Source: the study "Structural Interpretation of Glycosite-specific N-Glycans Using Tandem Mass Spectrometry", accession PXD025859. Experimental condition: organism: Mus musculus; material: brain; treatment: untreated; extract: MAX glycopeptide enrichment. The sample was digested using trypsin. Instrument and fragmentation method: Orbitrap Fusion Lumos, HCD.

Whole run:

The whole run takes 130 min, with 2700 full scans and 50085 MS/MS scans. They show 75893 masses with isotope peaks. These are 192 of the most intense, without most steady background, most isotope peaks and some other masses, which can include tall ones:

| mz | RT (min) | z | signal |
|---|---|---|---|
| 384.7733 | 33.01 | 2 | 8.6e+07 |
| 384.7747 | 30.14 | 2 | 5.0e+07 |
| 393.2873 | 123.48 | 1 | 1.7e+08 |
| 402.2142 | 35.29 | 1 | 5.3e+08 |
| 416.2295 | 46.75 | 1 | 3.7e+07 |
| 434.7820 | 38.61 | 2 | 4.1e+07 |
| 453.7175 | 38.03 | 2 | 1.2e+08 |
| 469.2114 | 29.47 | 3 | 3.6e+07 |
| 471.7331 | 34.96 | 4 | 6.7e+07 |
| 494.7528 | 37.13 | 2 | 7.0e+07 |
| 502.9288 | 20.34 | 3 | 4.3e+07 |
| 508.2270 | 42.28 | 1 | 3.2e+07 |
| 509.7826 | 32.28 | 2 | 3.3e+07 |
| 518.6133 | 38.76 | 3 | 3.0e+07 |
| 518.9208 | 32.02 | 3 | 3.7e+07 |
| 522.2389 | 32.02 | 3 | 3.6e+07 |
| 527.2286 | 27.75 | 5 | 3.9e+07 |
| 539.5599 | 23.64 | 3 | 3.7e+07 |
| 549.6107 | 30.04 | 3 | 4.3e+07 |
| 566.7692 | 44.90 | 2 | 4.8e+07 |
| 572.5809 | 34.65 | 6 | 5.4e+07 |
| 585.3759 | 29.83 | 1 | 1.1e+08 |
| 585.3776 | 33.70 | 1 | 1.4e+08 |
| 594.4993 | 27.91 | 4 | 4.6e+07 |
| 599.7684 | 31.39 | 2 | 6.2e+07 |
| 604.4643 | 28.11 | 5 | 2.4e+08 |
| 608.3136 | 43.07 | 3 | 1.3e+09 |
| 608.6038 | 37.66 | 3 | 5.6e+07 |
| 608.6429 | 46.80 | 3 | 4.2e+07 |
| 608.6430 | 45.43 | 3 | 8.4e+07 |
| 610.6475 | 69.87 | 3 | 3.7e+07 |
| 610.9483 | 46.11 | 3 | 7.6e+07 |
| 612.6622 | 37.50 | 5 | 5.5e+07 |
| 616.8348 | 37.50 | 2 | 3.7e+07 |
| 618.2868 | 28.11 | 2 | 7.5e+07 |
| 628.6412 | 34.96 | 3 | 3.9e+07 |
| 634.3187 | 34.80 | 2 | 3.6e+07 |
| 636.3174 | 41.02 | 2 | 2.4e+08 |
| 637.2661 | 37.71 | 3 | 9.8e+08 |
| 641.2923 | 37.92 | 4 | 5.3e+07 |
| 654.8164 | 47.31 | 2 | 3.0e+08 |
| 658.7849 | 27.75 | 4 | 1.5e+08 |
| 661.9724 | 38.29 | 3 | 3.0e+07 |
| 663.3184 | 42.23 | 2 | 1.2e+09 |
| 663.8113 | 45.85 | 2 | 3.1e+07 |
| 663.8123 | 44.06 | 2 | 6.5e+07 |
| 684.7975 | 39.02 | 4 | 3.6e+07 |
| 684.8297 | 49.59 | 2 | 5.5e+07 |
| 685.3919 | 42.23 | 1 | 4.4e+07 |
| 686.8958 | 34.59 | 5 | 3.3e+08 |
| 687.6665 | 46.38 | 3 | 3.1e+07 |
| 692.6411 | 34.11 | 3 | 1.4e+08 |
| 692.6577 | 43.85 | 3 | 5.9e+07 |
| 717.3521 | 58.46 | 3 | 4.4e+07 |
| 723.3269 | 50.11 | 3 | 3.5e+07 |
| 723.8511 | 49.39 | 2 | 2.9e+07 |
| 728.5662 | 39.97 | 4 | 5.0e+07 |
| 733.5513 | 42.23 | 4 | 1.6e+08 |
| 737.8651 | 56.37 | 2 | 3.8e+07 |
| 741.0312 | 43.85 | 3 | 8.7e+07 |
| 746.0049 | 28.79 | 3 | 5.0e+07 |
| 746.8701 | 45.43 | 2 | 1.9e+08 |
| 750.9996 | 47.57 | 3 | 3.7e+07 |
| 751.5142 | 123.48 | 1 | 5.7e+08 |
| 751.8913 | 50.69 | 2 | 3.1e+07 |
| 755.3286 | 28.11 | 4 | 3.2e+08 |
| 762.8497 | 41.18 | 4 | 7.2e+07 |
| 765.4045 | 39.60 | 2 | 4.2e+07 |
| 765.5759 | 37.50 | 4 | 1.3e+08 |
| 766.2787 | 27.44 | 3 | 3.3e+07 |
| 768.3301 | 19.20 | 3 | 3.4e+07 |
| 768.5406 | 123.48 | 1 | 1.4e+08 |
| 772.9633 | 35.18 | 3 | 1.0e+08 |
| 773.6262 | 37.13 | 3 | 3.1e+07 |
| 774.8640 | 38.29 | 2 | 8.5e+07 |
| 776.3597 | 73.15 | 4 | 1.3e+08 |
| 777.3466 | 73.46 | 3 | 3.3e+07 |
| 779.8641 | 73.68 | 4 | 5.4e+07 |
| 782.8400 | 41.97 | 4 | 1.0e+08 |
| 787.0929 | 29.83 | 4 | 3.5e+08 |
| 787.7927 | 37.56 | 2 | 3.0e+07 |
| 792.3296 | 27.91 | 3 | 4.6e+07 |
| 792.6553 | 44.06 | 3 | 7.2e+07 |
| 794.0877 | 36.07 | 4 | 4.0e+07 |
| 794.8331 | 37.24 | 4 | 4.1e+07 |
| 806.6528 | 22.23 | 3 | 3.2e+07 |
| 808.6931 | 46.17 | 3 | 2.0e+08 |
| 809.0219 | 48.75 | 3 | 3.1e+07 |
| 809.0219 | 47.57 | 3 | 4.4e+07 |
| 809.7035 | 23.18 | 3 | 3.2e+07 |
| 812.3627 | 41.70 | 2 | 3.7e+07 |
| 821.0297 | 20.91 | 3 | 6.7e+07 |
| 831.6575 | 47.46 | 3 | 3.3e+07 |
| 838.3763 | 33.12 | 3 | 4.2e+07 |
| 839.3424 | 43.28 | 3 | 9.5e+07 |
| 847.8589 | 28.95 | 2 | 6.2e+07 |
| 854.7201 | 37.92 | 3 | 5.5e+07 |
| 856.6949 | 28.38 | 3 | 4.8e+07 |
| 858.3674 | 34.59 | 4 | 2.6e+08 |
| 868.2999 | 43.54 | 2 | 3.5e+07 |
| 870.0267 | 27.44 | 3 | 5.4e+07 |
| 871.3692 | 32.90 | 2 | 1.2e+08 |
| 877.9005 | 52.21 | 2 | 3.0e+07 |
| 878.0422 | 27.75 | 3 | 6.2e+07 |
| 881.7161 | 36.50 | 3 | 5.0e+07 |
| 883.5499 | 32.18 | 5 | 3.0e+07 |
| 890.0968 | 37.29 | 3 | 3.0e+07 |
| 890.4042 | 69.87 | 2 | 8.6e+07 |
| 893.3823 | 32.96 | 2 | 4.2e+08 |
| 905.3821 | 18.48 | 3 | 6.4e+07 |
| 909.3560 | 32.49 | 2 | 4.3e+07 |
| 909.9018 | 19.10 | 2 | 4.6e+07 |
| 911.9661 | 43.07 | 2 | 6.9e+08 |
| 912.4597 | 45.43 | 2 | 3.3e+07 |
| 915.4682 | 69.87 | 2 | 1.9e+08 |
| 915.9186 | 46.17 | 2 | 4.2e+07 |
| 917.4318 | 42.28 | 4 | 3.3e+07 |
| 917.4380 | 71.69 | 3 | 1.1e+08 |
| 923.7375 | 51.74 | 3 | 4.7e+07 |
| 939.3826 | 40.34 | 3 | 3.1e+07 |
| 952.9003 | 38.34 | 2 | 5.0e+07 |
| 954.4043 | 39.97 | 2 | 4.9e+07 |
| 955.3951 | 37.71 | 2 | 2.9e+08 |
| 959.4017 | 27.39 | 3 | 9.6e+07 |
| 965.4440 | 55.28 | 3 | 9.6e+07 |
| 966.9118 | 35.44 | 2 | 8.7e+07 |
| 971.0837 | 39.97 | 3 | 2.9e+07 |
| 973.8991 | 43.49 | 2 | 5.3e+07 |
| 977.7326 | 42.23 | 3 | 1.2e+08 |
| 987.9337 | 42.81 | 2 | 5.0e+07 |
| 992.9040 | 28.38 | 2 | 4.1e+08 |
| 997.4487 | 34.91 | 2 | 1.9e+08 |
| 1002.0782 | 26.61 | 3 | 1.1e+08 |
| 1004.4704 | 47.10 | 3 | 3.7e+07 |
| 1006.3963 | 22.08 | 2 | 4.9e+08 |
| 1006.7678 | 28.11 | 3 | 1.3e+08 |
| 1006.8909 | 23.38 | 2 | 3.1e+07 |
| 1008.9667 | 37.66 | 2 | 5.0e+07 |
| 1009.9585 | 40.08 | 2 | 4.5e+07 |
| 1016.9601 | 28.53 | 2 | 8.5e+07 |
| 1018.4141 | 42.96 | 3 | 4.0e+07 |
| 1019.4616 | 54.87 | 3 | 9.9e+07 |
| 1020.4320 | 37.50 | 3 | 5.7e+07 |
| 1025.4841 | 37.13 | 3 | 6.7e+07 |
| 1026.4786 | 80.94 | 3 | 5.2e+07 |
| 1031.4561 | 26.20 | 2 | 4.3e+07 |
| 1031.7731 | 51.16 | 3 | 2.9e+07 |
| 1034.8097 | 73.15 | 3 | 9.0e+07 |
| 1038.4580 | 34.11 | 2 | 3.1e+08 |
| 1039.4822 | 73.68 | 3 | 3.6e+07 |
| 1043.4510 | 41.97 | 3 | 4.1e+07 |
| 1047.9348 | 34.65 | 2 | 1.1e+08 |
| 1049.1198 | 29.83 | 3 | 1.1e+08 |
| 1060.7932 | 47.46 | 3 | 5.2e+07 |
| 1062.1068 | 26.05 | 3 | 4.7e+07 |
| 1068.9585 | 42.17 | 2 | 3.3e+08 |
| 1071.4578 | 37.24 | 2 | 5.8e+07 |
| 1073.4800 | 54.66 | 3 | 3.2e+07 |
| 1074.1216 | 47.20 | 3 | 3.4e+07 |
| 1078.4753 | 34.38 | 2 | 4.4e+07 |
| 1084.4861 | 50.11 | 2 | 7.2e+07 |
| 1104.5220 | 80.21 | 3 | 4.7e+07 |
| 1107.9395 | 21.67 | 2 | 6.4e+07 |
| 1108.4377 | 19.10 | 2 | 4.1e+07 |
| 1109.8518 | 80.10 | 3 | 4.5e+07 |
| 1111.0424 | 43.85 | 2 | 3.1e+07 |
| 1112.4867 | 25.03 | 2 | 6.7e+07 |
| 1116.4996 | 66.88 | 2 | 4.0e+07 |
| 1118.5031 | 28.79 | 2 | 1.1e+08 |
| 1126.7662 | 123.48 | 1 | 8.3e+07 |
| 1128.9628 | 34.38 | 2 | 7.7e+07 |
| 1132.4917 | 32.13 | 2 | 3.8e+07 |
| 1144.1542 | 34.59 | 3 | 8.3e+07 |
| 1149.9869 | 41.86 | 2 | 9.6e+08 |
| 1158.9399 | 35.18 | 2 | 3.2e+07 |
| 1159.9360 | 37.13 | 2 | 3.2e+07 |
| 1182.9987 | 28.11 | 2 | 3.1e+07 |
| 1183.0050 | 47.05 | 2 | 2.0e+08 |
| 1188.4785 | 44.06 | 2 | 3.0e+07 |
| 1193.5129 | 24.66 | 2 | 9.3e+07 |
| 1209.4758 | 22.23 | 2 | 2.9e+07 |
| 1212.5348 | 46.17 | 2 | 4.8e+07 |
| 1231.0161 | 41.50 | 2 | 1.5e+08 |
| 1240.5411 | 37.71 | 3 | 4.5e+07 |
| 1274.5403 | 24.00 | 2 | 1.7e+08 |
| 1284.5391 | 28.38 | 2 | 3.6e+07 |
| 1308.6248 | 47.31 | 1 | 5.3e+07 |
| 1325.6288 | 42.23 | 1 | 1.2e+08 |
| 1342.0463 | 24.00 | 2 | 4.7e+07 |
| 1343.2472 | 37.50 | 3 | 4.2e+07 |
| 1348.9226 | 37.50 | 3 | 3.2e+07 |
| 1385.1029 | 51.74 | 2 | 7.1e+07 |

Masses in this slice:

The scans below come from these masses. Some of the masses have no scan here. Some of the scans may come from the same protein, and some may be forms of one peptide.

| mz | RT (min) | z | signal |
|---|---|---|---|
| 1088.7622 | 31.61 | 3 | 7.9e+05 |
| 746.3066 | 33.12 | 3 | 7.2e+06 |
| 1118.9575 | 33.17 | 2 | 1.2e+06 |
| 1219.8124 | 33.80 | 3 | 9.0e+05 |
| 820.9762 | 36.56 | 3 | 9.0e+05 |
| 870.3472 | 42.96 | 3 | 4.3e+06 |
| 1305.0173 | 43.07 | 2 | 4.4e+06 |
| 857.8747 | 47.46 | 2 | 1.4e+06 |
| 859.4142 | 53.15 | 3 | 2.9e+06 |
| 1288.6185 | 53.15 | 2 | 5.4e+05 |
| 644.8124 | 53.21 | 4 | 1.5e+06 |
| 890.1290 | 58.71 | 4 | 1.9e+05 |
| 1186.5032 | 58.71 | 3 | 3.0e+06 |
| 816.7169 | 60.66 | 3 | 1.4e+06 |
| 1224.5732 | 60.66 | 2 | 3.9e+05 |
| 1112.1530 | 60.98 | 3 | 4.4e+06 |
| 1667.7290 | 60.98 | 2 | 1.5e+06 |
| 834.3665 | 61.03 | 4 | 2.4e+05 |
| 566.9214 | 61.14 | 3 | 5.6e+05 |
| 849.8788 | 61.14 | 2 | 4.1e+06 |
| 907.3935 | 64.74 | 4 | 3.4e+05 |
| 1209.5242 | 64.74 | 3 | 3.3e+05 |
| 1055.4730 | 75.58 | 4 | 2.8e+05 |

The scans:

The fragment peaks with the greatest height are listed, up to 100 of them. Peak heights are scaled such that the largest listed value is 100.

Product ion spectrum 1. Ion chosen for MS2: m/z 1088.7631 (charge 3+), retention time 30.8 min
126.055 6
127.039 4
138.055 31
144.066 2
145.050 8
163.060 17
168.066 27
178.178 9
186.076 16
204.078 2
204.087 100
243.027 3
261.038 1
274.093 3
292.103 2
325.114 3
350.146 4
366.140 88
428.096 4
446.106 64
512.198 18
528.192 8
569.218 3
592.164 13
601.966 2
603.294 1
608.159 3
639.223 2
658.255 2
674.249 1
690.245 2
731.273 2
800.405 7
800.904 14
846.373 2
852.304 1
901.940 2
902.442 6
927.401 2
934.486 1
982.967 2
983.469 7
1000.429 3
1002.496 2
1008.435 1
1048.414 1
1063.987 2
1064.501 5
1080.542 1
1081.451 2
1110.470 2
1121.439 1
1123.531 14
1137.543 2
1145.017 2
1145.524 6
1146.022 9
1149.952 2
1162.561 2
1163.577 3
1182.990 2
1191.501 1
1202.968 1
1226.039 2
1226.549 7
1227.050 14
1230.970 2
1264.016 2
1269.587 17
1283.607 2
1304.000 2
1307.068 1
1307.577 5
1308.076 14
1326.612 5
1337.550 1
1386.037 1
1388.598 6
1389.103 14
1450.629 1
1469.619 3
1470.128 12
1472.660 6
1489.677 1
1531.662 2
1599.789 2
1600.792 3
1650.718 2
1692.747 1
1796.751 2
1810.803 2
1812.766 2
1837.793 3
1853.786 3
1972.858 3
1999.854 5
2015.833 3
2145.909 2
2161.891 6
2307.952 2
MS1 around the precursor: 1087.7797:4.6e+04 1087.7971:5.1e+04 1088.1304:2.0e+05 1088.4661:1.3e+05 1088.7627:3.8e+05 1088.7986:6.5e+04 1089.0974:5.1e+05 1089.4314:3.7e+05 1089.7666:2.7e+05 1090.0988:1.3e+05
Fragment assignments: no assignments
Matches: no peptide assigned

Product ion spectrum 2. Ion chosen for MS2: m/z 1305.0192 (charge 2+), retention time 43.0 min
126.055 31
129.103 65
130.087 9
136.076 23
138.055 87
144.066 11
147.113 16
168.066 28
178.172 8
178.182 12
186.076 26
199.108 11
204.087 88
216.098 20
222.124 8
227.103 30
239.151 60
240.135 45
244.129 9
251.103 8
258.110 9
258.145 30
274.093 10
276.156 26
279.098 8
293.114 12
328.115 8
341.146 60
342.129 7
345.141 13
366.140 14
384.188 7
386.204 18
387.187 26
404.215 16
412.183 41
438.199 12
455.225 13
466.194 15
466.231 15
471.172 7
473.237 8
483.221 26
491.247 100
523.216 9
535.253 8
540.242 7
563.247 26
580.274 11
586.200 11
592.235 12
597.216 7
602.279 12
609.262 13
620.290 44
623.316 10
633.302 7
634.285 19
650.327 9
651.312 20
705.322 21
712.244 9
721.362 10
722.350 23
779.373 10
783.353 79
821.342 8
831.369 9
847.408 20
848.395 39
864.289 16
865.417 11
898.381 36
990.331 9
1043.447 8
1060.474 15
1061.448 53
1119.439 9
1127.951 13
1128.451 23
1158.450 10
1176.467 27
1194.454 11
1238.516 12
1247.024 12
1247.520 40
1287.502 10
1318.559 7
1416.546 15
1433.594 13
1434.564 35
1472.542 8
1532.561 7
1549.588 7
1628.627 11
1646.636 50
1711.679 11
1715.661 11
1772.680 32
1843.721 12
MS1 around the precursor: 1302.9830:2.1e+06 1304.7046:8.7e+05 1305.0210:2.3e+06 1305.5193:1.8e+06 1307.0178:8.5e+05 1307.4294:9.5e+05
Fragment assignments: 147.113: y1 | 276.156: y2 | 404.215: y3 | 491.247: y4 | 620.290: y5 | 783.353: y6 | 898.381: y7 | 1061.448: y8 | 1176.467: y9 | 1434.564: y11 | 1549.588: y12 | 1646.636: y13 | 129.103: y1-H2O | 130.087: y1-NH3 | 258.145: y2-H2O | 386.204: y3-H2O | 387.187: y3-NH3 | 473.237: y4-H2O | 602.279: y5-H2O | 1532.561: y12-NH3 | 1628.627: y13-H2O | 1715.661: y14-H3PO4 | 1772.680: y15-H3PO4 | 1843.721: y16-H3PO4 | 1127.951: y20-H3PO4(2+) | 239.151: b2-H2O | 240.135: b2-NH3 | 466.231: b4-NH3 | 580.274: b5-NH3 | 650.327: b6-H2O | 651.312: b6-NH3 | 721.362: b7-H2O | 722.350: b7-NH3 | 779.373: b8-NH3 | 865.417: b9-H3PO4 | 1158.450: b11-NH3 | 1287.502: b12-NH3 | 1416.546: b13-NH3 | 199.108: internal PE-CO | 216.098: internal SQ | 227.103: internal PE | 251.103: internal DY-CO | 258.110: internal QE | 279.098: internal DY | 293.114: internal YE | 341.146: internal PEN | 342.129: internal PDE | 345.141: internal ESQ | 412.183: internal PENA | 471.172: internal PDEE | 483.221: internal PENAA | 540.242: internal PENAAG | 586.200: internal PDEED | 136.076: immonium Y | 1128.451: y20-H3PO4(2+) 13C
Matches:
  QKPENAAGS(+79.97)PDEEDYDYESQEK, 99%

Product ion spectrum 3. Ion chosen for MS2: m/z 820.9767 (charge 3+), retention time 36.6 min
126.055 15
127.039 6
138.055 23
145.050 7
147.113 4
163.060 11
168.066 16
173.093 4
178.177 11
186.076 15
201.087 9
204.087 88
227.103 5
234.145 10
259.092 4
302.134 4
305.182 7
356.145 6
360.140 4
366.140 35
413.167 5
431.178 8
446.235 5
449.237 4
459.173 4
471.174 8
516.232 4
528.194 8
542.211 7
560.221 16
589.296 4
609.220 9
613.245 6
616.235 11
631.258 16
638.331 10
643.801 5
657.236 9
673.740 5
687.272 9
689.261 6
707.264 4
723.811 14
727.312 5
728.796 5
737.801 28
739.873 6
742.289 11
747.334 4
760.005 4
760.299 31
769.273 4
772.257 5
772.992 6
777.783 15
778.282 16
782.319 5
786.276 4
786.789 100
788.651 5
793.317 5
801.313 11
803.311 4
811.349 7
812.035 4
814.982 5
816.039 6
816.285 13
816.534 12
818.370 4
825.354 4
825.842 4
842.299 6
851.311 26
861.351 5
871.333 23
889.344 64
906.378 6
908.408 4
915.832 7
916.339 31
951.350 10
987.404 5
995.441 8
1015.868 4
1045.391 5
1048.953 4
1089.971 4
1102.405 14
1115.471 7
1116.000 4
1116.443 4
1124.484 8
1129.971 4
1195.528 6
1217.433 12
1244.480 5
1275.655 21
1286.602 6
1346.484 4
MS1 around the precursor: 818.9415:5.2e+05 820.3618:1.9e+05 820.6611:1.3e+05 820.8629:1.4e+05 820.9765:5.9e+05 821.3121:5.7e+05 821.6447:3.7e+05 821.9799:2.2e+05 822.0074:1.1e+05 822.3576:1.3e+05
Fragment assignments: 147.113: y1 | 234.145: y2 | 305.182: y3 | 449.237: y5 | 616.235: y6 | 687.272: y7 | 801.313: y8 | 916.339: y9 | 1045.391: y10 | 1102.405: y11 | 1217.433: y12 | 609.220: y12(2+) | 1346.484: y13 | 673.740: y13(2+) | 786.789: y15(2+) | 851.311: y16(2+) | 915.832: y17(2+) | 951.350: y18(2+) | 1015.868: y19(2+) | 201.087: b2 | 302.134: b3 | 431.178: b4 | 560.221: b5 | 631.258: b6 | 760.299: b7 | 889.344: b8 | 1244.480: b11 | 589.296: y7-H3PO4 | 818.370: y9-H3PO4 | 737.801: y15-H3PO4(2+) | 777.783: y15-H2O(2+) | 778.282: y15-NH3(2+) | 842.299: y16-H2O(2+) | 413.167: b4-H2O | 542.211: b5-H2O | 613.245: b6-H2O | 742.289: b7-H2O | 871.333: b8-H2O | 173.093: a2 | 861.351: a8 | 227.103: internal EP | 259.092: internal EE | 356.145: internal EEP | 360.140: internal ETE | 459.173: internal EEAE | 471.174: internal PEED | 528.194: internal PEEDG | 657.236: internal PEEDGE
Matches:
  AETEEAEEPEEDGEDNAS(+79.97)GSASK, 95%

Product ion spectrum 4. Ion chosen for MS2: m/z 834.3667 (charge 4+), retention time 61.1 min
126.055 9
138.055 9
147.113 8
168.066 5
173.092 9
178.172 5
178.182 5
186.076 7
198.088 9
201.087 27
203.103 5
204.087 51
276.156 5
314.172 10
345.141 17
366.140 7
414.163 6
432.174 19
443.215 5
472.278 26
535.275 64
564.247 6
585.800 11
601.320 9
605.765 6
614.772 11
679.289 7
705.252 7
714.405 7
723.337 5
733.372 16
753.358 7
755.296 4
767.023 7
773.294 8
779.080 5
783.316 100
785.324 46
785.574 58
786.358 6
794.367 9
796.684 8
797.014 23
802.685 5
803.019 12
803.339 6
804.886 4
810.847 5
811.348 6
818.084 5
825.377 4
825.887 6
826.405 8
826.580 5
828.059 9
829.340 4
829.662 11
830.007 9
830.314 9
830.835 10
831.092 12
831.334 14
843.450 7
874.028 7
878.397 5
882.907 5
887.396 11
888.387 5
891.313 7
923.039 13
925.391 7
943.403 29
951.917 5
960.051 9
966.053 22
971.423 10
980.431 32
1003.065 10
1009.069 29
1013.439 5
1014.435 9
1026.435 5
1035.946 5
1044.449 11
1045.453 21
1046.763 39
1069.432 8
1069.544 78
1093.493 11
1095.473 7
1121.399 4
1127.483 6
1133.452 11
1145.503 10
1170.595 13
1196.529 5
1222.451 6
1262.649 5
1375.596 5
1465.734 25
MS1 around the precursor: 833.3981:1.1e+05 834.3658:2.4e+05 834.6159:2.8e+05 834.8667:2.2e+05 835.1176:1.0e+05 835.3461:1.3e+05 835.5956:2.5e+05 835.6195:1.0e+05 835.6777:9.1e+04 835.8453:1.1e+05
Fragment assignments: 147.113: y1 | 276.156: y2 | 472.278: y4 | 601.320: y5 | 714.405: y6 | 843.450: y7 | 1069.544: y9 | 535.275: y9(2+) | 1170.595: y10 | 585.800: y10(2+) | 794.367: y13(2+) | 887.396: y15(2+) | 951.917: y16(2+) | 980.431: y17(2+) | 1095.473: y19(2+) | 1196.529: y21(2+) | 345.141: b4 | 432.174: b5 | 773.294: b8 | 830.314: b9 | 943.403: b10 | 1044.449: b11 | 1145.503: b12 | 1375.596: b14 | 878.397: y15-H2O(2+) | 971.423: y17-H2O(2+) | 1035.946: y18-H2O(2+) | 198.088: b3-H2O | 414.163: b5-H2O | 925.391: b10-H2O | 1026.435: b11-H2O | 1127.483: b12-H2O
Matches:
  GSAESPDEGITTTEGEGEC(+57.02)EQTPEELEPVEK, 99%

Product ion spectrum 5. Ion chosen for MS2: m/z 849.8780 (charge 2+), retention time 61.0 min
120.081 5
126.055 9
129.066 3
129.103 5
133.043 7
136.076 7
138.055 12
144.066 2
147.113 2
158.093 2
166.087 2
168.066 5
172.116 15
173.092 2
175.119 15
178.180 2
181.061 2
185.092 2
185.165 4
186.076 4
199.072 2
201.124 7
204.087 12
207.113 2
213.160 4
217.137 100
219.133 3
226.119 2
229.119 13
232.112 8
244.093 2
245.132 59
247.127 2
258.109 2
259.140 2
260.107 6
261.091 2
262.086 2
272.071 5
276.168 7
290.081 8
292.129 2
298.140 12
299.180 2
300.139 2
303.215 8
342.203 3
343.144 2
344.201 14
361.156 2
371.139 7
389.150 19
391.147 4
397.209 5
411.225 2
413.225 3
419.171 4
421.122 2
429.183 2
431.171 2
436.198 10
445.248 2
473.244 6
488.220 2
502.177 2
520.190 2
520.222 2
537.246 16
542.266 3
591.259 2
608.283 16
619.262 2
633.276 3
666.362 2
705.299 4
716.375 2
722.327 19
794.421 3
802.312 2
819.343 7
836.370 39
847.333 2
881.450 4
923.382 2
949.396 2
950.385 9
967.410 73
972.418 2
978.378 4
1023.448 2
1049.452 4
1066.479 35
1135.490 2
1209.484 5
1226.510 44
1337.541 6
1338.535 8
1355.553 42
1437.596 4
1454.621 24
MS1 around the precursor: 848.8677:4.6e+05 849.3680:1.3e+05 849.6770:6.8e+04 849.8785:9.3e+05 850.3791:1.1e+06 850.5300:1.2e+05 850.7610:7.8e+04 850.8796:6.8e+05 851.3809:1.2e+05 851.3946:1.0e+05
Fragment assignments: 175.119: y1 | 276.168: y2 | 436.198: y3 | 537.246: y4 | 608.283: y5 | 722.327: y6 | 836.370: y7 | 967.410: y8 | 1066.479: y9 | 1226.510: y10 | 1355.553: y11 | 1454.621: y12 | 245.132: b2 | 344.201: b3 | 473.244: b4 | 633.276: b5 | 158.093: y1-NH3 | 259.140: y2-NH3 | 419.171: y3-NH3 | 520.222: y4-NH3 | 591.259: y5-NH3 | 705.299: y6-NH3 | 819.343: y7-NH3 | 949.396: y8-H2O | 950.385: y8-NH3 | 1049.452: y9-NH3 | 1209.484: y10-NH3 | 1337.541: y11-H2O | 1338.535: y11-NH3 | 1437.596: y12-NH3 | 217.137: a2 | 445.248: a4 | 173.092: internal AT | 185.165: internal IV-CO | 201.124: internal VE-CO | 213.160: internal IV | 229.119: internal VE | 232.112: internal C(+57.02)V-CO | 260.107: internal C(+57.02)V | 262.086: internal TC(+57.02) | 272.071: internal EC(+57.02)-H2O | 290.081: internal EC(+57.02) | 342.203: internal IVE | 371.139: internal VEC(+57.02)-H2O | 389.150: internal VEC(+57.02) | 391.147: internal C(+57.02)VM | 431.171: internal MNNA | 488.220: internal VEC(+57.02)V | 520.190: internal EC(+57.02)VM | 133.043: immonium C(cam)
Matches:
  MIVEC(+57.02)VMNNATC(+57.02)TR, 99%

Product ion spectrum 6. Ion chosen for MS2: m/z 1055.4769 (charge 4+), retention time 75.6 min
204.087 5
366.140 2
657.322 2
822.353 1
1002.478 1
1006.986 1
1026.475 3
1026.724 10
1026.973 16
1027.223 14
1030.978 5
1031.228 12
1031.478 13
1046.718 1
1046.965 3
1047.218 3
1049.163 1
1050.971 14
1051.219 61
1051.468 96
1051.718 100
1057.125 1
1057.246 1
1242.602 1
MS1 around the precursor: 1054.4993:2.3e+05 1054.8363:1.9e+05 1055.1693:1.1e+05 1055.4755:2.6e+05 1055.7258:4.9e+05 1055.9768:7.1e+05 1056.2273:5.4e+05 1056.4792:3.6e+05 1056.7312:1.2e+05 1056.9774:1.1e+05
Fragment assignments: no assignments
Matches: no reliable match

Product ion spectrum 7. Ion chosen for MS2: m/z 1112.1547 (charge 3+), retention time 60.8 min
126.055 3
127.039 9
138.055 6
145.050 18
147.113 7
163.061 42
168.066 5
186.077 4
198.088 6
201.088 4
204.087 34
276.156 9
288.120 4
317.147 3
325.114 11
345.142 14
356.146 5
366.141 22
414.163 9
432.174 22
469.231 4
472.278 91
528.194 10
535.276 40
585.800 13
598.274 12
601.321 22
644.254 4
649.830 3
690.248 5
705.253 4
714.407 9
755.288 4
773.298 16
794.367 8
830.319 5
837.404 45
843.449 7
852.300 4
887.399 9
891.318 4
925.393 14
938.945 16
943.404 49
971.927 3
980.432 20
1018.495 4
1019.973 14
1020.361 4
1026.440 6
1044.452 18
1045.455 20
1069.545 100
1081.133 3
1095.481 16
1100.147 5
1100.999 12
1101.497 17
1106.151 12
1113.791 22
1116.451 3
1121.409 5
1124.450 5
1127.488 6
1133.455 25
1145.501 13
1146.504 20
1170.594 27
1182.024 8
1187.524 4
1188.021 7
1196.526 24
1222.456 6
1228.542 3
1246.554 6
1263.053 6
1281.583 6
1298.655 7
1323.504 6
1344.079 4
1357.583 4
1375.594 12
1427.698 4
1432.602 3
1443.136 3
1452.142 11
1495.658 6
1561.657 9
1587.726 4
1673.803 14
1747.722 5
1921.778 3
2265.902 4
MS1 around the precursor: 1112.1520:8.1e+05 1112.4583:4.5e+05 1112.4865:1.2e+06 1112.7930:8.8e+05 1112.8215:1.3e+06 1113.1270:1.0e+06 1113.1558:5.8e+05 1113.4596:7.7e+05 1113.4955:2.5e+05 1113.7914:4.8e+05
Same neutral mass as scan 4, in a different charge state and at about the same time. Shared peaks include scan 4's y9(2+), y10, y10(2+), y13(2+), y15(2+), y17(2+), y19(2+) and y21(2+).
Fragment assignments: 147.113: y1 | 276.156: y2 | 472.278: y4 | 601.321: y5 | 714.407: y6 | 843.449: y7 | 1069.545: y9 | 535.276: y9(2+) | 1170.594: y10 | 585.800: y10(2+) | 1298.655: y11 | 649.830: y11(2+) | 1427.698: y12 | 1587.726: y13 | 794.367: y13(2+) | 887.399: y15(2+) | 980.432: y17(2+) | 1095.481: y19(2+) | 1196.526: y21(2+) | 1281.583: y23(2+) | 1452.142: y26(2+) | 1495.658: y27(2+) | 345.142: b4 | 432.174: b5 | 644.254: b7 | 773.298: b8 | 830.319: b9 | 943.404: b10 | 1044.452: b11 | 1145.501: b12 | 1246.554: b13 | 1375.594: b14 | 1432.602: b15 | 1561.657: b16 | 1747.722: b18 | 2265.902: b22 | 971.927: y17-NH3(2+) | 1187.524: y21-H2O(2+) | 1188.021: y21-NH3(2+) | 1443.136: y26-H2O(2+) | 198.088: b3-H2O | 414.163: b5-H2O | 755.288: b8-H2O | 925.393: b10-H2O | 1026.440: b11-H2O | 1127.488: b12-H2O | 1228.542: b13-H2O | 1357.583: b14-H2O | 317.147: a4 | 1106.151: parent-H2O(3+) | 201.088: internal AE | 288.120: internal SAE | 356.146: internal PEE | 469.231: internal PEEL | 598.274: internal PEELE | 1045.455: b11 13C
Matches:
  GSAESPDEGITTTEGEGEC(+57.02)EQTPEELEPVEK, 99%

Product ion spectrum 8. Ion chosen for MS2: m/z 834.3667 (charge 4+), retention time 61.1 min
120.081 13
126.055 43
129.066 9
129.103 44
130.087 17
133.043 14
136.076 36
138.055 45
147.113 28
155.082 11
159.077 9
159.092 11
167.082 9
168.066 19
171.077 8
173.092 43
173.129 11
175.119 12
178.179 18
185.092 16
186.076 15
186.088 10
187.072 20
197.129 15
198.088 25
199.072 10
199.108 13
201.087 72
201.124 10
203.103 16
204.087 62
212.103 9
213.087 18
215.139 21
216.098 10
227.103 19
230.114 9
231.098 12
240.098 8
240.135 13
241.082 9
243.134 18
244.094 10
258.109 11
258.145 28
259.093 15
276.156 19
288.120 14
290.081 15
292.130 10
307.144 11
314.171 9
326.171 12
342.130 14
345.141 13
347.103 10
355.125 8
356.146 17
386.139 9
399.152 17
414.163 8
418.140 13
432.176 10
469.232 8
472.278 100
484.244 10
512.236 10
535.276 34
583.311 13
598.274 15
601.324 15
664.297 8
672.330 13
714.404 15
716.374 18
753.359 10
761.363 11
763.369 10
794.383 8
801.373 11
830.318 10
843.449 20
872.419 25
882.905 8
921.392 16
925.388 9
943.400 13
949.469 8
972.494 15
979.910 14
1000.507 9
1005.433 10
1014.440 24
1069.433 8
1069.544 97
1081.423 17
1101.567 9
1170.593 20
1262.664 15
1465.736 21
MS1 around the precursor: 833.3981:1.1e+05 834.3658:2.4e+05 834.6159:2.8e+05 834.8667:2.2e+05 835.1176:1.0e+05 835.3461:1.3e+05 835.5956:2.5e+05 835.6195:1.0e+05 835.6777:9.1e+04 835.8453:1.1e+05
The same precursor as scan 4 and at about the same time. The peaks in common include scan 4's y2, y4, y5, y6, y7, y9, y9(2+) and y10.
Fragment assignments: 147.113: y1 | 276.156: y2 | 472.278: y4 | 601.324: y5 | 714.404: y6 | 843.449: y7 | 972.494: y8 | 1069.544: y9 | 535.276: y9(2+) | 1170.593: y10 | 216.098: b3 | 345.141: b4 | 432.176: b5 | 830.318: b9 | 943.400: b10 | 129.103: y1-H2O | 130.087: y1-NH3 | 258.145: y2-H2O | 583.311: y5-H2O | 198.088: b3-H2O | 414.163: b5-H2O | 925.388: b10-H2O | 244.094: internal GEG | 288.120: internal SAE | 326.171: internal EPV | 342.130: internal PDE | 347.103: internal GEC(+57.02) | 356.146: internal PEE | 399.152: internal PDEG | 418.140: internal C(+57.02)EQ | 469.232: internal PEEL | 512.236: internal PDEGI | 598.274: internal PEELE | 133.043: immonium C(cam)
Matches:
  GSAESPDEGITTTEGEGEC(+57.02)EQTPEELEPVEK, 90%

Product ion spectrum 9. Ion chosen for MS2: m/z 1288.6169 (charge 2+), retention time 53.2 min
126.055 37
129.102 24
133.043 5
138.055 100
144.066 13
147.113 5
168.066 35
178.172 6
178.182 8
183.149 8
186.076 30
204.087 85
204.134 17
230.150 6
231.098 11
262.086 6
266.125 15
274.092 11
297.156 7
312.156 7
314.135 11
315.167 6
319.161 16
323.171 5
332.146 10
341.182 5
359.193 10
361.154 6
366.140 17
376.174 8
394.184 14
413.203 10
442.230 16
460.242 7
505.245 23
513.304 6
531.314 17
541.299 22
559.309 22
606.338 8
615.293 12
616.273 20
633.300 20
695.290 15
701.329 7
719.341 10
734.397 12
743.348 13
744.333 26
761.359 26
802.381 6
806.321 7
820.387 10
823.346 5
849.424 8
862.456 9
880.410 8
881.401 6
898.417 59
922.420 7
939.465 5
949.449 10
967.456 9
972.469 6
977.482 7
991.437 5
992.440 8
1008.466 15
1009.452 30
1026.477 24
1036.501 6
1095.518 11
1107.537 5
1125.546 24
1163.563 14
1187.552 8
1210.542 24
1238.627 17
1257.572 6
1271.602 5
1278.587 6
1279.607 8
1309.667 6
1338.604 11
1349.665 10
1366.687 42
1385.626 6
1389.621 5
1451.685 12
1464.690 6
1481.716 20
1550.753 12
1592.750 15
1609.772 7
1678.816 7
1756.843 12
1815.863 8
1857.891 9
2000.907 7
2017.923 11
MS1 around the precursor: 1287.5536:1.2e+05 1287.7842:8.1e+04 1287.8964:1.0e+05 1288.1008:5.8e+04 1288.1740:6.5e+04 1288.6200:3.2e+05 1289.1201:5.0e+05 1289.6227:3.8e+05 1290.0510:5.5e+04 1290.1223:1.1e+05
Fragment assignments: 147.113: y1 | 204.134: y2 | 319.161: y3 | 505.245: y4 | 633.300: y5 | 761.359: y6 | 898.417: y7 | 1026.477: y8 | 1125.546: y9 | 1238.627: y10 | 1309.667: y11 | 1366.687: y12 | 1481.716: y13 | 1609.772: y14 | 1756.843: y15 | 1857.891: y16 | 2017.923: y17 | 230.150: b2 | 359.193: b3 | 460.242: b4 | 559.309: b5 | 719.341: b6 | 820.387: b7 | 967.456: b8 | 1095.518: b9 | 1210.542: b10 | 1338.604: b12 | 1451.685: b13 | 1550.753: b14 | 1678.816: b15 | 1815.863: b16 | 972.469: b17(2+) | 1036.501: b18(2+) | 129.102: y1-H2O | 615.293: y5-H2O | 616.273: y5-NH3 | 743.348: y6-H2O | 744.333: y6-NH3 | 880.410: y7-H2O | 1008.466: y8-H2O | 1107.537: y9-H2O | 1349.665: y12-NH3 | 1464.690: y13-NH3 | 1592.750: y14-NH3 | 2000.907: y17-NH3 | 341.182: b3-H2O | 442.230: b4-H2O | 541.299: b5-H2O | 701.329: b6-H2O | 802.381: b7-H2O | 949.449: b8-H2O | 531.314: a5 | 939.465: a8 | 1279.607: parent-H2O(2+) | 231.098: internal TE | 262.086: internal C(+57.02)T | 266.125: internal QH | 314.135: internal TET-H2O | 332.146: internal TET | 361.154: internal TVC(+57.02) | 394.184: internal QHQ | 133.043: immonium C(cam)
Matches:
  KTETVC(+57.02)TFQDGALVQHQQWDGK, 99%

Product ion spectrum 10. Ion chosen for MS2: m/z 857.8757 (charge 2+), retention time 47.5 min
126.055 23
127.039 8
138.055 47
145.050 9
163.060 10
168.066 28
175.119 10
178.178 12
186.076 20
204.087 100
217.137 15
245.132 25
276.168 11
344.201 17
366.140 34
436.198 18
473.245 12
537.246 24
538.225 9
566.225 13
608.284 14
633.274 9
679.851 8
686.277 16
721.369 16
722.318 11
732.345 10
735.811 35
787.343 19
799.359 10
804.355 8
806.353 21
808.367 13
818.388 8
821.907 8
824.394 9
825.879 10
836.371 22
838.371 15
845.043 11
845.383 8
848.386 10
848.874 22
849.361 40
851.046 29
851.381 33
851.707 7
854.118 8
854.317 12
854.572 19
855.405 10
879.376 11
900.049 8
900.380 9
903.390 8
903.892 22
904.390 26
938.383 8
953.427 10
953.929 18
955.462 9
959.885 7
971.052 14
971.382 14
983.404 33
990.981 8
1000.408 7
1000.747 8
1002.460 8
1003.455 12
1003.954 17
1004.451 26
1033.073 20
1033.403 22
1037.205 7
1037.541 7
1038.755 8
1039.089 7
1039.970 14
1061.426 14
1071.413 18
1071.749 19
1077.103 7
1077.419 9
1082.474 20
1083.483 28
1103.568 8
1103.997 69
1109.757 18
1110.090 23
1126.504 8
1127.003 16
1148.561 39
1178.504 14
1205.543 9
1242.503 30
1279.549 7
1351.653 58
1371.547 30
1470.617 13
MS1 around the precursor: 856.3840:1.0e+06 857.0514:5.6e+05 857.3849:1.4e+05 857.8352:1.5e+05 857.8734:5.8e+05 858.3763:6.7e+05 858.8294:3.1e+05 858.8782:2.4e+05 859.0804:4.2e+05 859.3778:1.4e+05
Compared with scan 5, this peptide measures about 16.00 Da heavier. The peaks in common include scan 5's b4, b5, y1, y2, y3, y4, y5 and y7. Shifted by that mass: that scan's y8 to 983.404, y9 to 1082.474, y10 to 1242.503, y11 to 1371.547, y12 to 1470.617.
Fragment assignments: 175.119: y1 | 276.168: y2 | 436.198: y3 | 537.246: y4 | 608.284: y5 | 836.371: y7 | 983.404: y8 | 1082.474: y9 | 1242.503: y10 | 1371.547: y11 | 686.277: y11(2+) | 1470.617: y12 | 735.811: y12(2+) | 245.132: b2 | 344.201: b3 | 473.245: b4 | 633.274: b5 | 732.345: b6 | 879.376: b7 | 1178.504: b10 | 1279.549: b11 | 217.137: a2 | 851.381: a7 | 825.879: parent-CH4SO(2+) | 848.874: parent-H2O(2+) | 849.361: parent-NH3(2+)
Matches:
  MIVEC(+57.02)VM(+15.99)NNATC(+57.02)TR, 99%

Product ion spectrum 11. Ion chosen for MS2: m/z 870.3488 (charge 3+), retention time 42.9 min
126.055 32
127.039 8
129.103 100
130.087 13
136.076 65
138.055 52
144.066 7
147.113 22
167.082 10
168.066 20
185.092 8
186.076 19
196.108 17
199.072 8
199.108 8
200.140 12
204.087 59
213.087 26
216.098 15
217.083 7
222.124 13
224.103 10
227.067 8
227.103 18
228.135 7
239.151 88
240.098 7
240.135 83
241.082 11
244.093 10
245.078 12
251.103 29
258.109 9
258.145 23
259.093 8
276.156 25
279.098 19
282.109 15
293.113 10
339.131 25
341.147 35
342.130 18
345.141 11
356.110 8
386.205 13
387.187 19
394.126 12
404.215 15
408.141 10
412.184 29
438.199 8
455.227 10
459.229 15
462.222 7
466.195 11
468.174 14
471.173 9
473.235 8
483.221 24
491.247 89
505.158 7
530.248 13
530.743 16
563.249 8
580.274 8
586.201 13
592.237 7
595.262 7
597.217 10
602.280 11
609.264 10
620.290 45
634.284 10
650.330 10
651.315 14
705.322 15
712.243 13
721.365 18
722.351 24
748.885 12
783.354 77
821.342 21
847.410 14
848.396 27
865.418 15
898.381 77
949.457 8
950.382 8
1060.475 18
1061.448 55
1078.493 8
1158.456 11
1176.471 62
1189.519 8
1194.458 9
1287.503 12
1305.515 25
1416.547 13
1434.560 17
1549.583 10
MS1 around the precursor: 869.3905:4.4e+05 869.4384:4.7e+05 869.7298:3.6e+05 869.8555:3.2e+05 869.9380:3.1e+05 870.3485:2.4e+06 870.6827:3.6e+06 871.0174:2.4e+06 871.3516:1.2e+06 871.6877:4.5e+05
The same neutral mass as scan 2, at another charge and at about the same time. Recurring here: that scan's y4, y5, y6, y7, y8, y9, y11 and y12.
Fragment assignments: 147.113: y1 | 276.156: y2 | 404.215: y3 | 491.247: y4 | 620.290: y5 | 783.354: y6 | 898.381: y7 | 1061.448: y8 | 1176.471: y9 | 1305.515: y10 | 1434.560: y11 | 1549.583: y12 | 129.103: y1-H2O | 130.087: y1-NH3 | 258.145: y2-H2O | 386.205: y3-H2O | 387.187: y3-NH3 | 473.235: y4-H2O | 602.280: y5-H2O | 239.151: b2-H2O | 240.135: b2-NH3 | 580.274: b5-NH3 | 650.330: b6-H2O | 651.315: b6-NH3 | 721.365: b7-H2O | 722.351: b7-NH3 | 865.418: b9-H3PO4 | 1158.456: b11-NH3 | 1287.503: b12-NH3 | 1416.547: b13-NH3 | 185.092: internal PD-CO | 199.072: internal ES-H2O | 199.108: internal PE-CO | 213.087: internal PD | 216.098: internal SQ | 217.083: internal ES | 227.067: internal DE-H2O | 227.103: internal PE | 240.098: internal QE-H2O | 241.082: internal EE-H2O | 244.093: internal EN | 245.078: internal DE | 251.103: internal DY-CO | 258.109: internal QE | 259.093: internal EE | 279.098: internal DY | 293.113: internal YE | 341.147: internal PEN | 342.130: internal PDE | 345.141: internal ESQ | 394.126: internal DYD | 408.141: internal EDY | 412.184: internal PENA | 471.173: internal PDEE | 483.221: internal PENAA | 586.201: internal PDEED | 136.076: immonium Y
Matches:
  QKPENAAGS(+79.97)PDEEDYDYESQEK, 99%

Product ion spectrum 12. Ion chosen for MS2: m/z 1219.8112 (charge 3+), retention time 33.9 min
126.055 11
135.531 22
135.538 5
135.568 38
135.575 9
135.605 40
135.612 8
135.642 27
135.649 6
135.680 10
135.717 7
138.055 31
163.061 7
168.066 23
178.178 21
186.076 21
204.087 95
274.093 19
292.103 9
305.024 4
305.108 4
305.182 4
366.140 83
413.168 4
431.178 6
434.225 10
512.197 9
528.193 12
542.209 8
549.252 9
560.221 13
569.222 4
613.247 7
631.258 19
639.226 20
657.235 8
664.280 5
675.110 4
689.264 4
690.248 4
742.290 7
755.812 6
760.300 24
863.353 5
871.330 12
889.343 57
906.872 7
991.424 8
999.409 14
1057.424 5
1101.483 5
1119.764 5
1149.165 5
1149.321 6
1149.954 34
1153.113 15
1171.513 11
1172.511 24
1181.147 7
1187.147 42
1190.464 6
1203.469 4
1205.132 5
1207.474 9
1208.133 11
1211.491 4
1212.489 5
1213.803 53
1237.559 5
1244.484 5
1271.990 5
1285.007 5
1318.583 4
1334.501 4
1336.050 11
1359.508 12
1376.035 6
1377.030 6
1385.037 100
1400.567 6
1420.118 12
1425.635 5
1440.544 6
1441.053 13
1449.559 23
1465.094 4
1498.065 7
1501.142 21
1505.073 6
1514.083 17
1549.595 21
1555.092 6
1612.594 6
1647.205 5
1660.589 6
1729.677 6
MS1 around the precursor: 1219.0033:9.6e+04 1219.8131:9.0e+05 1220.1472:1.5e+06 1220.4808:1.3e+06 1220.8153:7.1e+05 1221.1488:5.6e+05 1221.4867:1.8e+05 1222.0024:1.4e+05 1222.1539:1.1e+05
Compared with scan 3, this peptide measures about 1196.50 Da heavier. Shared peaks include that scan's b4, b5, b6, b7, b8 and b11. Shifted by that mass, divided by the ion's charge: that scan's y12(2+) to 1207.474 (y23(2+) here), y13(2+) to 1271.990 (y24(2+) here), y15(2+) to 1385.037 (y26(2+) here), y16(2+) to 1449.559 (y27(2+) here), y17(2+) to 1514.083 (y28(2+) here).
Fragment assignments: 305.182: y3 | 434.225: y4 | 549.252: y5 | 664.280: y6 | 991.424: y9 | 755.812: y13(2+) | 863.353: y16(2+) | 906.872: y17(2+) | 999.409: y19(2+) | 1149.954: y22(2+) | 1207.474: y23(2+) | 1271.990: y24(2+) | 1385.037: y26(2+) | 1449.559: y27(2+) | 1514.083: y28(2+) | 1549.595: y29(2+) | 1153.113: y32(3+) | 431.178: b4 | 560.221: b5 | 631.258: b6 | 760.300: b7 | 889.343: b8 | 1244.484: b11 | 1359.508: b12 | 1660.589: b15 | 1555.092: b29(2+) | 1612.594: b30(2+) | 1336.050: y26-H3PO4(2+) | 1376.035: y26-H2O(2+) | 1400.567: y27-H3PO4(2+) | 1440.544: y27-H2O(2+) | 1441.053: y27-NH3(2+) | 1465.094: y28-H3PO4(2+) | 1505.073: y28-H2O(2+) | 413.168: b4-H2O | 542.209: b5-H2O | 613.247: b6-H2O | 742.290: b7-H2O | 871.330: b8-H2O | 1285.007: b25-H3PO4(2+) | 1187.147: parent-H3PO4(3+) | 1213.803: parent-H2O(3+) | 528.193: internal PEEDG | 657.235: internal PEEDGE
Matches:
  AETEEAEEPEEDGEDNASGSASKHS(+79.97)PTEDDESAK, 80%
  AETEEAEEPEEDGEDNASGSAS(+79.97)KHSPTEDDESAK, 15%
Localization is not certain.

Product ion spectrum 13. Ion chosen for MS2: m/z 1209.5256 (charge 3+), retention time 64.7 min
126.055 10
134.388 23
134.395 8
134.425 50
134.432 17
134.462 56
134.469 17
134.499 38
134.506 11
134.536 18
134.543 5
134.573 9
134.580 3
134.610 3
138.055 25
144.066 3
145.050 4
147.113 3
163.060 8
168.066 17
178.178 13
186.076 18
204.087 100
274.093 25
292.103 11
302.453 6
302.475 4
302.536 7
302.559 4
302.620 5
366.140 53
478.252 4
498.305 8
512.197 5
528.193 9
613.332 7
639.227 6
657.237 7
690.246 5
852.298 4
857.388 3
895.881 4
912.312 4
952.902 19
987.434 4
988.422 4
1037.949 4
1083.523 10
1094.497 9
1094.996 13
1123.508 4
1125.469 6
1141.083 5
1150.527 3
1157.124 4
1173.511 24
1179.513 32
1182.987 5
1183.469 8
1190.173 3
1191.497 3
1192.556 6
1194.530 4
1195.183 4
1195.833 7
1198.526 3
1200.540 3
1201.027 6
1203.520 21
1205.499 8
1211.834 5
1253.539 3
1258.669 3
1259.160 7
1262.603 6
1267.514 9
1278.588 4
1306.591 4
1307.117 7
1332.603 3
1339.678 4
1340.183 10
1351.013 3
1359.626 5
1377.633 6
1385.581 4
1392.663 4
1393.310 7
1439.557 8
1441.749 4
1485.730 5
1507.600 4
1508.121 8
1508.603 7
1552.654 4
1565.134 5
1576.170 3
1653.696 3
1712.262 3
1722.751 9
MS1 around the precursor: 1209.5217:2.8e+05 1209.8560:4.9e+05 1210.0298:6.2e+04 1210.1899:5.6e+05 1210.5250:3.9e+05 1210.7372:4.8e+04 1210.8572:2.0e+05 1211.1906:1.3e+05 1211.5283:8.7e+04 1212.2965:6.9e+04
Fragment assignments: 147.113: y1 | 478.252: y4 | 857.388: y7 | 1267.514: y10 | 1439.557: y12 | 1552.654: y13 | 1653.696: y14 | 895.881: y15(2+) | 952.902: y17(2+) | 1125.469: y20(2+) | 1182.987: y21(2+) | 1507.600: y27(2+) | 1565.134: y28(2+) | 498.305: b4 | 613.332: b5 | 1262.603: b11 | 1377.633: b12 | 1722.751: b15 | 987.434: b18(2+) | 1037.949: b19(2+) | 1094.497: b20(2+) | 1385.581: b25(2+) | 1359.626: b12-H2O | 1203.520: parent-H2O(3+) | 1094.996: b20(2+) 13C
Matches:
  RLLDDISNGYDDTEDGGHTLGDC(+57.02)SYSYETTEK, 90%

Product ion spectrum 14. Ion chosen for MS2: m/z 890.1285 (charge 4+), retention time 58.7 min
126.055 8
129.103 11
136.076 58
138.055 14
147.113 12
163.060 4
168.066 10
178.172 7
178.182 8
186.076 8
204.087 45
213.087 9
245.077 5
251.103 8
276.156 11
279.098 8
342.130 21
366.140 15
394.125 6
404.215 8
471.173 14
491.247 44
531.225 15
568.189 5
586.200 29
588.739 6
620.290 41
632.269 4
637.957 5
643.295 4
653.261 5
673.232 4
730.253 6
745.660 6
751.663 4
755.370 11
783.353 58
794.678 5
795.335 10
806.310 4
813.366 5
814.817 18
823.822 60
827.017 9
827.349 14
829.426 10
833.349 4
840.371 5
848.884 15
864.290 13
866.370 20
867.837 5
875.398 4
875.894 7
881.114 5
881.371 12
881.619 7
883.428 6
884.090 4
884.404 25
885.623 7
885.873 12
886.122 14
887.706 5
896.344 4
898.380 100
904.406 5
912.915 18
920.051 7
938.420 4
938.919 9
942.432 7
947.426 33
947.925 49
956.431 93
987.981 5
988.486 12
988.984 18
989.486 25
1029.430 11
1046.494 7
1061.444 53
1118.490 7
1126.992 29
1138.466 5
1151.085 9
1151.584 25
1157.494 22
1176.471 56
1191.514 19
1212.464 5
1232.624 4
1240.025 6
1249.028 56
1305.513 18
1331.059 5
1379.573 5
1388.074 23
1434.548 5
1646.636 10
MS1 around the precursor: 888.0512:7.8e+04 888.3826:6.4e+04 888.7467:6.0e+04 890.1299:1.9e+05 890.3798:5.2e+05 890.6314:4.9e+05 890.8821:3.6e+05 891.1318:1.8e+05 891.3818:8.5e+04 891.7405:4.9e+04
Compared with scan 11, this peptide measures about 948.46 Da heavier. Shared peaks include that scan's y4, y5, y6, y7, y8, y9, y10 and y11.
Fragment assignments: 147.113: y1 | 276.156: y2 | 404.215: y3 | 491.247: y4 | 620.290: y5 | 783.353: y6 | 898.380: y7 | 1061.444: y8 | 531.225: y8(2+) | 1176.471: y9 | 588.739: y9(2+) | 1305.513: y10 | 653.261: y10(2+) | 1434.548: y11 | 1646.636: y13 | 823.822: y13(2+) | 632.269: b6 | 795.335: b7 | 866.370: b8 | 1029.430: b9 | 1157.494: b10 | 643.295: b11(2+) | 813.366: b14(2+) | 848.884: b15(2+) | 884.404: b16(2+) | 912.915: b17(2+) | 956.431: b18(2+) | 1126.992: b21(2+) | 1191.514: b22(2+) | 1249.028: b23(2+) | 1388.074: b25(2+) | 129.103: y1-H2O | 814.817: y13-H2O(2+) | 840.371: b15-NH3(2+) | 875.398: b16-H2O(2+) | 875.894: b16-NH3(2+) | 904.406: b17-NH3(2+) | 947.426: b18-H2O(2+) | 947.925: b18-NH3(2+) | 1240.025: b23-H2O(2+) | 885.623: parent-H2O(4+) | 885.873: parent-NH3(4+) | 213.087: internal PD | 245.077: internal DE | 251.103: internal DY-CO | 279.098: internal DY | 342.130: internal PDE | 394.125: internal DYD | 471.173: internal PDEE | 586.200: internal PDEED | 136.076: immonium Y | 886.122: parent-NH3(4+) 13C
Matches:
  TPGDFNYAYQKPENAAGSPDEEDYDYESQEK, 98%

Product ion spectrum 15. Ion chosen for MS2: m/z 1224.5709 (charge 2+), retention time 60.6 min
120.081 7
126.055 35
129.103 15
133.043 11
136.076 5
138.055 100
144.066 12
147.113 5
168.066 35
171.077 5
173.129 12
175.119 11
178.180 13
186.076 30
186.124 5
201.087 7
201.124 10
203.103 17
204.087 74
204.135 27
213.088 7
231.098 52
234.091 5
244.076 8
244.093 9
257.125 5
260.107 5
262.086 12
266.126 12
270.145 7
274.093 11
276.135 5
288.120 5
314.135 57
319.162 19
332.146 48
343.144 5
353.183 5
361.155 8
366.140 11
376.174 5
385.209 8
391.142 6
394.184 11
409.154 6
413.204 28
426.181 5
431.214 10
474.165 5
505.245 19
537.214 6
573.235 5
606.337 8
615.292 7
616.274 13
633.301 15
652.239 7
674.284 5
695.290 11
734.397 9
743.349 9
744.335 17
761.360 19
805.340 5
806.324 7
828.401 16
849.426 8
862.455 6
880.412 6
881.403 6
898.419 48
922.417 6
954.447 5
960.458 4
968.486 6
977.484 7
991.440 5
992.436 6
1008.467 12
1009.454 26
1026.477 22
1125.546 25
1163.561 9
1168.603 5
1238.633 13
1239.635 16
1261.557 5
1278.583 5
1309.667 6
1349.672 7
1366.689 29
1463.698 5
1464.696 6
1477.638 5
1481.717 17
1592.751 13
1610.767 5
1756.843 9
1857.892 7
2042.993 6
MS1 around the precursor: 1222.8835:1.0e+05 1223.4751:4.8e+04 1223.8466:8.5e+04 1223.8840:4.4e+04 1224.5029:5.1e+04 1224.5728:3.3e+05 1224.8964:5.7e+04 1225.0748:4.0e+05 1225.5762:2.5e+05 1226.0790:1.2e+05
Relative to scan 9, this peptide measures about 128.09 Da lighter. Shared peaks include scan 9's y8, y9, y10, y11, y12, y13, y15 and y16. Moved by the same mass: scan 9's b3 to 231.098 (b2 here), b4 to 332.146 (b3 here), b5 to 431.214 (b4 here).
Fragment assignments: 147.113: y1 | 204.135: y2 | 319.162: y3 | 505.245: y4 | 633.301: y5 | 761.360: y6 | 898.419: y7 | 1026.477: y8 | 1125.546: y9 | 1238.633: y10 | 1309.667: y11 | 1366.689: y12 | 1481.717: y13 | 1756.843: y15 | 1857.892: y16 | 231.098: b2 | 332.146: b3 | 431.214: b4 | 129.103: y1-H2O | 186.124: y2-H2O | 615.292: y5-H2O | 616.274: y5-NH3 | 743.349: y6-H2O | 744.335: y6-NH3 | 880.412: y7-H2O | 1008.467: y8-H2O | 1349.672: y12-NH3 | 1463.698: y13-H2O | 1464.696: y13-NH3 | 1592.751: y14-NH3 | 213.088: b2-H2O | 314.135: b3-H2O | 413.204: b4-H2O | 573.235: b5-H2O | 674.284: b6-H2O | 203.103: a2 | 173.129: internal TV-CO | 201.124: internal TV | 234.091: internal C(+57.02)T-CO | 244.076: internal C(+57.02)T-H2O | 244.093: internal QD | 257.125: internal QQ | 260.107: internal VC(+57.02) | 262.086: internal C(+57.02)T | 266.126: internal QH | 276.135: internal FQ | 343.144: internal TVC(+57.02)-H2O | 361.155: internal TVC(+57.02) | 391.142: internal C(+57.02)TF-H2O | 394.184: internal QHQ | 409.154: internal C(+57.02)TF | 537.214: internal C(+57.02)TFQ | 120.081: immonium F | 133.043: immonium C(cam) | 1239.635: y10 13C
Matches:
  TETVC(+57.02)TFQDGALVQHQQWDGK, 99%

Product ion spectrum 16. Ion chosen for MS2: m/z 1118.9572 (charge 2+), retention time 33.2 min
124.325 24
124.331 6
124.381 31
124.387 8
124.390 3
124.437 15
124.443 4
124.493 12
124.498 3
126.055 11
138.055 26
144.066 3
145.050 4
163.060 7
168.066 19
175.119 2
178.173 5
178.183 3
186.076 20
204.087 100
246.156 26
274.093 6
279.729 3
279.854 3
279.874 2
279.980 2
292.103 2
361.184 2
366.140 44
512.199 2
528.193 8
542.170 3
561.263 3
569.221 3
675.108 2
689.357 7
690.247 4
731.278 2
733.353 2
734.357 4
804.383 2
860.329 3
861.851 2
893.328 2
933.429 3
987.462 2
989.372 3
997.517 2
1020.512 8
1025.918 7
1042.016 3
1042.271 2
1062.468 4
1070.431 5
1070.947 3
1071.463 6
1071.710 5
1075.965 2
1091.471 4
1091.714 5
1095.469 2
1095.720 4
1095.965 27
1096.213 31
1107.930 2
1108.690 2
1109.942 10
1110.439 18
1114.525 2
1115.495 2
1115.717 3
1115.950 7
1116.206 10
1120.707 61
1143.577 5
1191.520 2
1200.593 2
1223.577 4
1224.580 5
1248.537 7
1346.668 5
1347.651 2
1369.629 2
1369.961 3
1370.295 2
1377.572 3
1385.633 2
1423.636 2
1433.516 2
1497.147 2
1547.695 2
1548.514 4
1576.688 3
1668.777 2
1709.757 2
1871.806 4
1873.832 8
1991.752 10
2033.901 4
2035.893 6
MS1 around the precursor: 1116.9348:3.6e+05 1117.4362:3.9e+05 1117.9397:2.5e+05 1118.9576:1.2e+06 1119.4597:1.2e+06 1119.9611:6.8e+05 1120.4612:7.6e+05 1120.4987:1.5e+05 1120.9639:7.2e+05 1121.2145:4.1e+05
Fragment assignments: 175.119: y1 | 246.156: y2 | 361.184: y3 | 561.263: y5 | 689.357: y6 | 804.383: y7 | 933.429: y8 | 1062.468: y9 | 1191.520: y10 | 1248.537: y11 | 1377.572: y12 | 861.851: y15(2+) | 1025.918: y18(2+) | 731.278: b7 | 860.329: b8 | 989.372: b9 | 1433.516: b13 | 1991.752: b18 | 1109.942: parent-H2O(2+) | 1110.439: parent-NH3(2+)
Matches:
  GEAEQSEEEGEEEDKAEDAR, 98%

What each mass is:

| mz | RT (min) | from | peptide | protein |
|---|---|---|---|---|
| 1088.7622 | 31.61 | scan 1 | not assigned | - |
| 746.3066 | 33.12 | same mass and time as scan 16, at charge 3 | GEAEQSEEEGEEEDKAEDAR | Map1b |
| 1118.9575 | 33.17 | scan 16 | GEAEQSEEEGEEEDKAEDAR | Map1b |
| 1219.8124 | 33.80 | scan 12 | AETEEAEEPEEDGEDNASGSASKHS(+79.97)PTEDDESAK (site uncertain) | Map1b |
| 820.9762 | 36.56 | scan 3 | AETEEAEEPEEDGEDNAS(+79.97)GSASK | Map1b |
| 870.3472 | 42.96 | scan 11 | QKPENAAGS(+79.97)PDEEDYDYESQEK | Map1b |
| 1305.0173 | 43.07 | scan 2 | QKPENAAGS(+79.97)PDEEDYDYESQEK | Map1b |
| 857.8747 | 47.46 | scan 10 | MIVEC(+57.02)VM(+15.99)NNATC(+57.02)TR | Fabp5 |
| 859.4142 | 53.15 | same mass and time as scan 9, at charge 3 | KTETVC(+57.02)TFQDGALVQHQQWDGK | Fabp5 |
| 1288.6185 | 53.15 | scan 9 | KTETVC(+57.02)TFQDGALVQHQQWDGK | Fabp5 |
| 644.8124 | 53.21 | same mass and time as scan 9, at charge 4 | KTETVC(+57.02)TFQDGALVQHQQWDGK | Fabp5 |
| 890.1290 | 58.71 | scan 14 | TPGDFNYAYQKPENAAGSPDEEDYDYESQEK | Map1b |
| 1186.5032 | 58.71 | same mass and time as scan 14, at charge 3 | TPGDFNYAYQKPENAAGSPDEEDYDYESQEK | Map1b |
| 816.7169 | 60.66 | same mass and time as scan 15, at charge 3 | TETVC(+57.02)TFQDGALVQHQQWDGK | Fabp5 |
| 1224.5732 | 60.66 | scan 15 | TETVC(+57.02)TFQDGALVQHQQWDGK | Fabp5 |
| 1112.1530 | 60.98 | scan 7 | GSAESPDEGITTTEGEGEC(+57.02)EQTPEELEPVEK | Map1b |
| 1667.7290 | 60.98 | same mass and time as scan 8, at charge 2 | GSAESPDEGITTTEGEGEC(+57.02)EQTPEELEPVEK | Map1b |
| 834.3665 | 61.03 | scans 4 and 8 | GSAESPDEGITTTEGEGEC(+57.02)EQTPEELEPVEK | Map1b |
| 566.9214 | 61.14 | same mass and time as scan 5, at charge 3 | MIVEC(+57.02)VMNNATC(+57.02)TR | Fabp5 |
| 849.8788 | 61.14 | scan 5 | MIVEC(+57.02)VMNNATC(+57.02)TR | Fabp5 |
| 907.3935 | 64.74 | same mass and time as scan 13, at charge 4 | RLLDDISNGYDDTEDGGHTLGDC(+57.02)SYSYETTEK | Map1b |
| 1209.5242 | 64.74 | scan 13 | RLLDDISNGYDDTEDGGHTLGDC(+57.02)SYSYETTEK | Map1b |
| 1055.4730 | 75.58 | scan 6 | not assigned | - |

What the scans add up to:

- Scans 2, 3, 4, 7, 8, 11, 12, 13, 14 and 16: 7 peptides of Microtubule-associated protein 1B (Map1b, P14873). These scans cover residues 884-914, 943-976, 1008-1027, 1860-1890 and 1978-2009 of its 2464 residues.
- Scans 5, 9, 10 and 15: 3 peptides of Fatty acid-binding protein 5 (Fabp5, Q05816). These scans cover residues 82-103 and 116-129 of its 135 residues.